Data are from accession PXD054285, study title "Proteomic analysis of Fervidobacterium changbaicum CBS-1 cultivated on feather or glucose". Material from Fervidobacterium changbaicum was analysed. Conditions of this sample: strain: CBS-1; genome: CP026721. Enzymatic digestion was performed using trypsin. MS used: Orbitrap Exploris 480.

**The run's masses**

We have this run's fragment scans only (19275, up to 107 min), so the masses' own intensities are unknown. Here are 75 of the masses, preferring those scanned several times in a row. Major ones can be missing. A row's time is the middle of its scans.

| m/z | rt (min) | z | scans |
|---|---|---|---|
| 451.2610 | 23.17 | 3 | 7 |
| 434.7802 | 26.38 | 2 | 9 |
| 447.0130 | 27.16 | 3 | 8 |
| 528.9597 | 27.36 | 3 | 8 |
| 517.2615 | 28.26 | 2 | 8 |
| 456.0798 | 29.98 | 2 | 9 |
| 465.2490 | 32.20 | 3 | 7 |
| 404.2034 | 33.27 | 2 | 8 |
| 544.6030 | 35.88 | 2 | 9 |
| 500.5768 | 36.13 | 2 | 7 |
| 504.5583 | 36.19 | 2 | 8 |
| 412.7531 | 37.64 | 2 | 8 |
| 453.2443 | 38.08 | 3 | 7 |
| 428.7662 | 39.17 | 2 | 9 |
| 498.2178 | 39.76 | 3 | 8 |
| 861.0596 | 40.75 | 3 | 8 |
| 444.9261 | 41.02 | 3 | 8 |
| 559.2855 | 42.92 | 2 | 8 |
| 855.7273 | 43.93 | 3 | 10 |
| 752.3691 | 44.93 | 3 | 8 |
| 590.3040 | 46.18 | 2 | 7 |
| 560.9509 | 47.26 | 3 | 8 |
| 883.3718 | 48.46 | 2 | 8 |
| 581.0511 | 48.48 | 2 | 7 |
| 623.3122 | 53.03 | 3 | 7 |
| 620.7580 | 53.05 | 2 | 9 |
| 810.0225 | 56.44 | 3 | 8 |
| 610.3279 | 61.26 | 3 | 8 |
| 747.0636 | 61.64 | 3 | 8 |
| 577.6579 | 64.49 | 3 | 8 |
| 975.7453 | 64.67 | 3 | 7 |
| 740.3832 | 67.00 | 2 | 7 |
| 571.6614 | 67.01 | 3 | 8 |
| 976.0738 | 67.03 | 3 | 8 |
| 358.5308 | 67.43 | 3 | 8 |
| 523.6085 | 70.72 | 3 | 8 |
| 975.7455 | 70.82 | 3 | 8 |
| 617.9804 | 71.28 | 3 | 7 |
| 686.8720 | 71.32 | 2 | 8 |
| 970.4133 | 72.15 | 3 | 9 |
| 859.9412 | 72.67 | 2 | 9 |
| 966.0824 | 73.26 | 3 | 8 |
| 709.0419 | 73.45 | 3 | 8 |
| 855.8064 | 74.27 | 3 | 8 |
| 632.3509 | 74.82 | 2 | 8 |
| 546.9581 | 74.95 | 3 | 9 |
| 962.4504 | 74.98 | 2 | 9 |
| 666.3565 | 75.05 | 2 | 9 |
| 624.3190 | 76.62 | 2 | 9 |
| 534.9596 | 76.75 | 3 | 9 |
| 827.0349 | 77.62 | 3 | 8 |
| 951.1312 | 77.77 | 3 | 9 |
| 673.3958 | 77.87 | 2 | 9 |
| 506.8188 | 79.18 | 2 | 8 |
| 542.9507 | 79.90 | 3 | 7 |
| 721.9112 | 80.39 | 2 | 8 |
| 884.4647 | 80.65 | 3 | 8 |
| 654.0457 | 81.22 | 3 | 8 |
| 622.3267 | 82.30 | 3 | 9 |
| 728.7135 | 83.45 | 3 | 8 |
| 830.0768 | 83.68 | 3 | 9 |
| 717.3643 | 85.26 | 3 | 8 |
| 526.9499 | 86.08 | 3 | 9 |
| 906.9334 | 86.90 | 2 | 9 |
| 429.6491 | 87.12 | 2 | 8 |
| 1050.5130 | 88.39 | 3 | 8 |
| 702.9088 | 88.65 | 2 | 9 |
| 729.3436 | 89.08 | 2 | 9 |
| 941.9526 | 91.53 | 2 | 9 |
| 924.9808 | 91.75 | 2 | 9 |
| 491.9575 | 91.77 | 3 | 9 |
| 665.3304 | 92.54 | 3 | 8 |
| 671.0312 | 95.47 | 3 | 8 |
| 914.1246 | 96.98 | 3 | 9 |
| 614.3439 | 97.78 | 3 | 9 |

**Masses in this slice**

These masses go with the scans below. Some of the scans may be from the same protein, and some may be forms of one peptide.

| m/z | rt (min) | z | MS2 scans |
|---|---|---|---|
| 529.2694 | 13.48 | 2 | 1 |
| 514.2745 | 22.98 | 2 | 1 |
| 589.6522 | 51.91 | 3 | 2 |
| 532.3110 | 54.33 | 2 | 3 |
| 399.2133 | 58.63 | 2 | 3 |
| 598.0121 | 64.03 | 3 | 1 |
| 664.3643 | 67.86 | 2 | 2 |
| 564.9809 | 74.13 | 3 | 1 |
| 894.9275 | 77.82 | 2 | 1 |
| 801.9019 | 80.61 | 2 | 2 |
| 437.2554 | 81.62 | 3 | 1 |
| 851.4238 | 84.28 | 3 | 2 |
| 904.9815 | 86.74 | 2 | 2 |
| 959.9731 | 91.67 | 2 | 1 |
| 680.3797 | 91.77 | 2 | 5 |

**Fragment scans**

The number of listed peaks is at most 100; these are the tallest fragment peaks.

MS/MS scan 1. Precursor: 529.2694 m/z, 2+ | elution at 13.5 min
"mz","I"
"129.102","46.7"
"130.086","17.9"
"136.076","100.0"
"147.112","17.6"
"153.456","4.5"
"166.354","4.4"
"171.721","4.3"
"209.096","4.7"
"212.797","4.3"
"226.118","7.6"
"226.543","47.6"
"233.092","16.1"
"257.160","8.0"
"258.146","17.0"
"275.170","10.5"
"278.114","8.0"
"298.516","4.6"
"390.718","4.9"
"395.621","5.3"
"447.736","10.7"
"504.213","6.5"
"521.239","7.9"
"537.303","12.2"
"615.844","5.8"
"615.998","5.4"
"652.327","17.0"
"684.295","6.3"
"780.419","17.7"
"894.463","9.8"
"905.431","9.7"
Peaks accounted for:
147.112,y(1)
275.170,y(2)
537.303,y(4)
652.327,y(5)
780.419,y(6)
390.718,y(6)^2+
894.463,y(7)
447.736,y(7)^2+
278.114,b(2)
521.239,b(4)
684.295,b(5)
129.102,y(1)-H2O
130.086,y(1)-NH3
257.160,y(2)-H2O
258.146,y(2)-NH3
504.213,b(4)-NH3
136.076,imm. Y
Sequences that fit:
#1 YNKDYVQK (0.99)
Protein: Maltose ABC transporter substrate-binding protein (CBS1_02385, A0ABX5QQG3)

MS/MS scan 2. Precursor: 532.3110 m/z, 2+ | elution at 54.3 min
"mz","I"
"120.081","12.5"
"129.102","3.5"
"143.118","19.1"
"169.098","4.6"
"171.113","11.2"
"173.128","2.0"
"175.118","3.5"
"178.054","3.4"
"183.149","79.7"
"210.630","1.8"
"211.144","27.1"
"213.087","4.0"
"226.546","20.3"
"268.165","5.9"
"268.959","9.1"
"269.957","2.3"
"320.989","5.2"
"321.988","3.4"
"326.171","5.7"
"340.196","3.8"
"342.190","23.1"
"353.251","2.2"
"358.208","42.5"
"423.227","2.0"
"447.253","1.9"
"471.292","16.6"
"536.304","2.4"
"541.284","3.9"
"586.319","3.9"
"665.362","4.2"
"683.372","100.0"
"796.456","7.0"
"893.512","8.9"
Peaks accounted for:
358.208,y(4)
471.292,y(5)
586.319,y(6)
683.372,y(7)
342.190,y(7)^2+
796.456,y(8)
893.512,y(9)
171.113,b(2)
268.165,b(3)
129.102,y(1)-H2O
340.196,y(4)-H2O
665.362,y(7)-H2O
143.118,a(2)
169.098,internal AP
183.149,internal PI-CO
211.144,internal PI
213.087,internal PD
326.171,internal IPD
423.227,internal PIPD
536.304,internal PIPDL
Sequences that fit:
#1 VAPIPDLPGGK (0.99)
Protein: Maltose ABC transporter substrate-binding protein (CBS1_02385, A0ABX5QQG3)

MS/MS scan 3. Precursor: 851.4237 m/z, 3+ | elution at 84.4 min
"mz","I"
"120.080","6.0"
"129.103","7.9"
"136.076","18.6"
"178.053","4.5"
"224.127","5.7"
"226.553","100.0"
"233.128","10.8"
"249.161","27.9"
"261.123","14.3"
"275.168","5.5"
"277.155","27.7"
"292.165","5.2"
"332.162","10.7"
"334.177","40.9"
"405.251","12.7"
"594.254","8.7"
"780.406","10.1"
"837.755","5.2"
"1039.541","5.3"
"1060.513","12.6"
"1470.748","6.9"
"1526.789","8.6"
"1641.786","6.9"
Peaks accounted for:
275.168,y(2)
1526.789,y(13)
1641.786,y(14)
1060.513,y(18)^2+
277.155,b(2)
334.177,b(3)
129.103,y(1)-H2O
1039.541,y(8)-H2O
249.161,a(2)
233.128,internal PY-CO
261.123,internal PY
332.162,internal PYA
594.254,internal PYAFD
120.080,imm. F
136.076,imm. Y
Sequences that fit:
#1 IYGVPYAFDGPALMYNKDYVQK (0.90)
Protein: Maltose ABC transporter substrate-binding protein (CBS1_02385, A0ABX5QQG3)

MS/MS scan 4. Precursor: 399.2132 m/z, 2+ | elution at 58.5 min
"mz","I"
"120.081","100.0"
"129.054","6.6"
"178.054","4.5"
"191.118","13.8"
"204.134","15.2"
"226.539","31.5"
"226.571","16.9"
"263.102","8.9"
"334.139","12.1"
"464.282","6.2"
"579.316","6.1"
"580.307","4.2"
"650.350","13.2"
Peaks accounted for:
204.134,y(2)
464.282,y(4)
579.316,y(5)
650.350,y(6)
334.139,b(3)
191.118,a(2)
263.102,internal DF
120.081,imm. F
Sequences that fit:
#1 FADFLGK (0.99)
Protein: Maltose ABC transporter substrate-binding protein (CBS1_02385, A0ABX5QQG3)

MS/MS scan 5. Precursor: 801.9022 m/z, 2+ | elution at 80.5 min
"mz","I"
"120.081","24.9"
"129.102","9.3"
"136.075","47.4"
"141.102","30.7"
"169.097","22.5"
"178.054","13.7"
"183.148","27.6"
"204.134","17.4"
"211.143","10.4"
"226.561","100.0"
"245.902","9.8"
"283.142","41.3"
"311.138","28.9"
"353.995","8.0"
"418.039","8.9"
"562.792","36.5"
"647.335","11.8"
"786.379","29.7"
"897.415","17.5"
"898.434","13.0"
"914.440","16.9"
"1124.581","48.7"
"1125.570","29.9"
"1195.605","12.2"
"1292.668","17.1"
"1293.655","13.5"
Peaks accounted for:
204.134,y(2)
786.379,y(7)
914.440,y(8)
1124.581,y(10)
562.792,y(10)^2+
1195.605,y(11)
1292.668,y(12)
311.138,b(2)
129.102,y(1)-H2O
897.415,y(8)-NH3
283.142,a(2)
141.102,internal PA-CO
169.097,internal PA
183.148,internal PL-CO
211.143,internal PL
120.081,imm. F
136.075,imm. Y
Sequences that fit:
#1 YFPAPLQGFTYNGK (0.90)
Protein: Maltose ABC transporter substrate-binding protein (CBS1_02385, A0ABX5QQG3)

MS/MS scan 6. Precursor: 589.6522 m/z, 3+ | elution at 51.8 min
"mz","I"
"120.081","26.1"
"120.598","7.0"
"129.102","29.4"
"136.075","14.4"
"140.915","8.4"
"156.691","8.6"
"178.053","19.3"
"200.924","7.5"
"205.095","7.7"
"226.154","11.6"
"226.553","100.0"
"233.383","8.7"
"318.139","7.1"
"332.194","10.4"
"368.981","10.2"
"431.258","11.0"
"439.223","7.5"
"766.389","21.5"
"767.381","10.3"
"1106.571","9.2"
Peaks accounted for:
332.194,y(3)
431.258,y(4)
766.389,y(7)
226.154,b(2)
129.102,y(1)-H2O
439.223,y(8)-NH3^2+
120.081,imm. F
Sequences that fit:
#1 KPKPFFGAQGFMVNAK (0.90)
Protein: Maltose ABC transporter substrate-binding protein (CBS1_02385, A0ABX5QQG3)

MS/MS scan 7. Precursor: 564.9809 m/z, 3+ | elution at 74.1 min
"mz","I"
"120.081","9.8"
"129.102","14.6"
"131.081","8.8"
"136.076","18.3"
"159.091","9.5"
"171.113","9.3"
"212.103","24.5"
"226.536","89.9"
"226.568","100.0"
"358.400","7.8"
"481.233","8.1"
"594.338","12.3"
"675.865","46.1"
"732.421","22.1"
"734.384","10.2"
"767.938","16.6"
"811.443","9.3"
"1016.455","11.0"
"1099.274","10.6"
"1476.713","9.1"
Peaks accounted for:
594.338,y(10)^2+
675.865,y(11)^2+
732.421,y(12)^2+
767.938,y(13)^2+
811.443,y(14)^2+
212.103,b(3)-H2O
131.081,a(2)
136.076,imm. Y
Sequences that fit:
#1 ASAIYSIDELSVLRR (0.90)

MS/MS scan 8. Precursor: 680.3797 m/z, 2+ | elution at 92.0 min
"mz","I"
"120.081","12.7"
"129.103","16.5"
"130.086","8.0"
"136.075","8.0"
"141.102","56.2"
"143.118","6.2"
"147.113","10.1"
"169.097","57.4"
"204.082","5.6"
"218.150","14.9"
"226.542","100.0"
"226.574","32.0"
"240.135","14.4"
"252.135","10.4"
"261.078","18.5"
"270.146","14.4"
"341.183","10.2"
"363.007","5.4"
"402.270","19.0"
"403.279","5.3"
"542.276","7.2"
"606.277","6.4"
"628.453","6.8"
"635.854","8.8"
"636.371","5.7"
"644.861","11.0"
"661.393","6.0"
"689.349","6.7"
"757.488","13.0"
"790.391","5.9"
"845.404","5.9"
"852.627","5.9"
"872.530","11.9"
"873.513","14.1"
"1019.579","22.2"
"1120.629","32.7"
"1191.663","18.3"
Peaks accounted for:
147.113,y(1)
218.150,y(2)
402.270,y(4)
757.488,y(7)
1019.579,y(9)
1120.629,y(10)
1191.663,y(11)
644.861,y(12)^2+
169.097,b(2)
240.135,b(3)
341.183,b(4)
845.404,b(8)
129.103,y(1)-H2O
130.086,y(1)-NH3
635.854,y(12)-H2O^2+
141.102,a(2)
252.135,internal PAT-H2O
270.146,internal PAT
120.081,imm. F
Sequences that fit:
#1 APATFDELIALAK (0.99)
Protein: Maltose ABC transporter substrate-binding protein (CBS1_02385, A0ABX5QQG3)

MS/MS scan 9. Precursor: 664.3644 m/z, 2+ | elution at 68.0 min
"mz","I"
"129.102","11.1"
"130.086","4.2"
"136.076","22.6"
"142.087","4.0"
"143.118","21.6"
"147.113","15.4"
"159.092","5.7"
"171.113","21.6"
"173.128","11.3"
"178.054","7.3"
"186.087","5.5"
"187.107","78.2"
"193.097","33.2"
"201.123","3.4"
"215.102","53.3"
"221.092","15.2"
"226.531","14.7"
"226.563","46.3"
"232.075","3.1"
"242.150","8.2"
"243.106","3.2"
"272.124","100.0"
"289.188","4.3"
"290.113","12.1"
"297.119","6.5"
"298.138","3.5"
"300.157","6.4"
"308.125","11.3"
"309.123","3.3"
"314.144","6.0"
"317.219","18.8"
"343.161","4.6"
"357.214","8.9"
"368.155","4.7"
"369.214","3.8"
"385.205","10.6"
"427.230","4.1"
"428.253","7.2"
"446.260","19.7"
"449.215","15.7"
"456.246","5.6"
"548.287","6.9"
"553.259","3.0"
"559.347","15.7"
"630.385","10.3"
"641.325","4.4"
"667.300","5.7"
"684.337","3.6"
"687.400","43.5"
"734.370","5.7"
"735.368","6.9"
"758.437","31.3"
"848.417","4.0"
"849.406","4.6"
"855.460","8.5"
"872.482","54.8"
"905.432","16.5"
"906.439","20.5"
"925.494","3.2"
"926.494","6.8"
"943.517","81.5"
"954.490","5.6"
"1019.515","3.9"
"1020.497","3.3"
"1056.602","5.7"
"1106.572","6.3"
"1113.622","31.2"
Peaks accounted for:
147.113,y(1)
317.219,y(3)
446.260,y(4)
559.347,y(5)
630.385,y(6)
687.400,y(7)
758.437,y(8)
872.482,y(9)
943.517,y(10)
1056.602,y(11)
1113.622,y(12)
215.102,b(2)
272.124,b(3)
385.205,b(4)
456.246,b(5)
641.325,b(7)
129.102,y(1)-H2O
130.086,y(1)-NH3
428.253,y(4)-H2O
855.460,y(9)-NH3
925.494,y(10)-H2O
926.494,y(10)-NH3
553.259,b(6)-NH3
187.107,a(2)
357.214,a(4)
143.118,internal GL-CO
171.113,internal GL
186.087,internal AN
242.150,internal GLA
300.157,internal IEG
314.144,internal ANAG
Sequences that fit:
#1 DVGLANAGAIEGLK (0.99)
Protein: Maltose ABC transporter substrate-binding protein (CBS1_02385, A0ABX5QQG3)
Probably mixed in: GYSLGNWVC[Carbamidomethyl]AAK [z=2] - b(2) 221.092, y(3) 289.188, b(3) 308.125, y(4) 449.215, y(5) 548.287, y(8) 905.432

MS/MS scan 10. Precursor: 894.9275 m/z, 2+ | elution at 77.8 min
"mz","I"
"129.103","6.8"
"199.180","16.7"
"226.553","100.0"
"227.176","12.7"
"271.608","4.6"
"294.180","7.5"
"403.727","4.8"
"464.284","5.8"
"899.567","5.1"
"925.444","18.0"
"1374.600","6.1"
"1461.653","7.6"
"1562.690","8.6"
Peaks accounted for:
294.180,y(2)
464.284,y(4)
925.444,y(8)
1374.600,y(12)
1461.653,y(13)
1562.690,y(14)
227.176,b(2)
129.103,y(1)-H2O
199.180,a(2)
Sequences that fit:
#1 ILTSGDNYNTMDGLFK (0.90)
Protein: Maltose ABC transporter substrate-binding protein (CBS1_02385, A0ABX5QQG3)

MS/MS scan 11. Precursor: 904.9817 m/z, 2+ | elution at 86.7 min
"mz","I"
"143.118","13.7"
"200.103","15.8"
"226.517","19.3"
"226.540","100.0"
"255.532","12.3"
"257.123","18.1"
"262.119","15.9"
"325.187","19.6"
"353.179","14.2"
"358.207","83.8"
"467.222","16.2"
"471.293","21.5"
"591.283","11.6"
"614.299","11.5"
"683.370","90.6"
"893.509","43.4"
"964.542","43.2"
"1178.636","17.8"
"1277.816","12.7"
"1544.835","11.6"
Against scan 2, the neutral mass is about 745.34 Da heavier. Recurring here: that scan's y(4), y(5), y(7) and y(9).
Peaks accounted for:
358.207,y(4)
471.293,y(5)
683.370,y(7)
893.509,y(9)
964.542,y(10)
1178.636,y(12)
200.103,b(2)
257.123,b(3)
353.179,b(4)-NH3
467.222,b(5)-NH3
262.119,internal NF
325.187,internal LPGG
Sequences that fit:
#1 QAGINFDVAPIPDLPGGK (0.90)
Protein: Maltose ABC transporter substrate-binding protein (CBS1_02385, A0ABX5QQG3)

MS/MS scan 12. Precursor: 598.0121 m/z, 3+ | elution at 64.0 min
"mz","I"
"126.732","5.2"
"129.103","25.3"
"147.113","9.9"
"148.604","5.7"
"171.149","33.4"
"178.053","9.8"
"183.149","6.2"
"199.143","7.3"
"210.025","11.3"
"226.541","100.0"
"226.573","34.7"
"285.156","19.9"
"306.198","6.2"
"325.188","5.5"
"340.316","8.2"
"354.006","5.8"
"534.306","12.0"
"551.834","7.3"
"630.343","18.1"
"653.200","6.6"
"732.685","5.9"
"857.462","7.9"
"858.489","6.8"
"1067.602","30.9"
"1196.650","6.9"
Peaks accounted for:
147.113,y(1)
630.343,y(5)
857.462,y(7)
1067.602,y(9)
534.306,y(9)^2+
1196.650,y(10)
199.143,b(2)
129.103,y(1)-H2O
171.149,a(2)
285.156,internal NGL
325.188,internal PIN
Sequences that fit:
#1 VVNGLLEPINLPEKEK (0.90)
Protein: Maltose ABC transporter substrate-binding protein (CBS1_02385, A0ABX5QQG3)

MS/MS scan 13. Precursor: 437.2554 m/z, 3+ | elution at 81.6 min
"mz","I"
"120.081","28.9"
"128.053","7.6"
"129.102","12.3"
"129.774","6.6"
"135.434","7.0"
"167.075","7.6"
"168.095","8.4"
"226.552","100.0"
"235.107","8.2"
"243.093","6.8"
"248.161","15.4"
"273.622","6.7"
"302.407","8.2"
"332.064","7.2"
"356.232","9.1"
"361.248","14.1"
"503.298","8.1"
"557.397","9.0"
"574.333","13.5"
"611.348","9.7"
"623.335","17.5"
Peaks accounted for:
248.161,y(2)
361.248,y(3)
623.335,y(5)
356.232,b(3)
503.298,b(4)
574.333,b(5)
129.102,y(1)-H2O
120.081,imm. F
Sequences that fit:
#1 NKLFALDFLTK (0.99)
Protein: Maltose ABC transporter substrate-binding protein (CBS1_02385, A0ABX5QQG3)

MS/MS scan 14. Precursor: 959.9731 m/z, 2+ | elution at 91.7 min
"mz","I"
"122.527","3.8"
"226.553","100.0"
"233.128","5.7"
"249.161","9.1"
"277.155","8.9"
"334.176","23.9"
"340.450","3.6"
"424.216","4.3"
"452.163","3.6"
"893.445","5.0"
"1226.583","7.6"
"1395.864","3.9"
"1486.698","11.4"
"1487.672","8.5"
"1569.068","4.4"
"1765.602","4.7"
Peaks accounted for:
424.216,y(3)
893.445,y(8)
1226.583,y(11)
1486.698,y(13)
277.155,b(2)
334.176,b(3)
249.161,a(2)
Sequences that fit:
#1 IYGVPYAFDGPALMYNK (0.45)
#2 LYGVPYAFDGPALMYNK (0.45)
Protein: Maltose ABC transporter substrate-binding protein (CBS1_02385, A0ABX5QQG3)

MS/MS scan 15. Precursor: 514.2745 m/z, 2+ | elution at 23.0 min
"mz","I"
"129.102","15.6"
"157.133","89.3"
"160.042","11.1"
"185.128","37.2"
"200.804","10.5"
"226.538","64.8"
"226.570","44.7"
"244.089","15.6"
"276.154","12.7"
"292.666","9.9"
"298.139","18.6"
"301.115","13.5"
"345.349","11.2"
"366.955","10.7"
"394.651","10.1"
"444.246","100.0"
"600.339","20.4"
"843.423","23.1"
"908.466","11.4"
Peaks accounted for:
276.154,y(2)
444.246,y(4)
600.339,y(6)
843.423,y(8)
185.128,b(2)
129.102,y(1)-H2O
157.133,a(2)
298.139,internal PAE
301.115,internal DQG
Sequences that fit:
#1 ALDQGVPAEK (0.90)
Protein: Maltose ABC transporter substrate-binding protein (CBS1_02385, A0ABX5QQG3)

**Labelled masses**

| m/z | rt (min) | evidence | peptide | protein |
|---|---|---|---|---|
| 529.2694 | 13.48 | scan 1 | YNKDYVQK | Maltose ABC transporter substrate-binding protein (A0ABX5QQG3) |
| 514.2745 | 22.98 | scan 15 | ALDQGVPAEK | Maltose ABC transporter substrate-binding protein (A0ABX5QQG3) |
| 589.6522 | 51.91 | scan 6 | KPKPFFGAQGFMVNAK | Maltose ABC transporter substrate-binding protein (A0ABX5QQG3) |
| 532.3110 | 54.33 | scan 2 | VAPIPDLPGGK | Maltose ABC transporter substrate-binding protein (A0ABX5QQG3) |
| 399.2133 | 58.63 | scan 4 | FADFLGK | Maltose ABC transporter substrate-binding protein (A0ABX5QQG3) |
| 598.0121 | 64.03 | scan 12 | VVNGLLEPINLPEKEK | Maltose ABC transporter substrate-binding protein (A0ABX5QQG3) |
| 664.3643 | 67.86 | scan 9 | DVGLANAGAIEGLK | Maltose ABC transporter substrate-binding protein (A0ABX5QQG3) |
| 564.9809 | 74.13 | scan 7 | ASAIYSIDELSVLRR | - |
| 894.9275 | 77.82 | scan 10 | ILTSGDNYNTMDGLFK | Maltose ABC transporter substrate-binding protein (A0ABX5QQG3) |
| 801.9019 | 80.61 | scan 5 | YFPAPLQGFTYNGK | Maltose ABC transporter substrate-binding protein (A0ABX5QQG3) |
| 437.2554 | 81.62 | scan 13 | NKLFALDFLTK | Maltose ABC transporter substrate-binding protein (A0ABX5QQG3) |
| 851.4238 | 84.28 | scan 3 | IYGVPYAFDGPALMYNKDYVQK | Maltose ABC transporter substrate-binding protein (A0ABX5QQG3) |
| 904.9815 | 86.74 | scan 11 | QAGINFDVAPIPDLPGGK | Maltose ABC transporter substrate-binding protein (A0ABX5QQG3) |
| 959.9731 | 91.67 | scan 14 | IYGVPYAFDGPALMYNK (I or L uncertain) | Maltose ABC transporter substrate-binding protein (A0ABX5QQG3) |
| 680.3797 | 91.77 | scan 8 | APATFDELIALAK | Maltose ABC transporter substrate-binding protein (A0ABX5QQG3) |

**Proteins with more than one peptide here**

- Scans 1, 2, 3, 4, 5, 6, 8, 9, 10, 11, 12, 13, 14 and 15: 14 peptides of Maltose ABC transporter substrate-binding protein (CBS1_02385, A0ABX5QQG3). These scans cover residues 89-153, 200-213, 223-238, 257-290, 293-303, 341-347 and 372-381 of its 395 residues.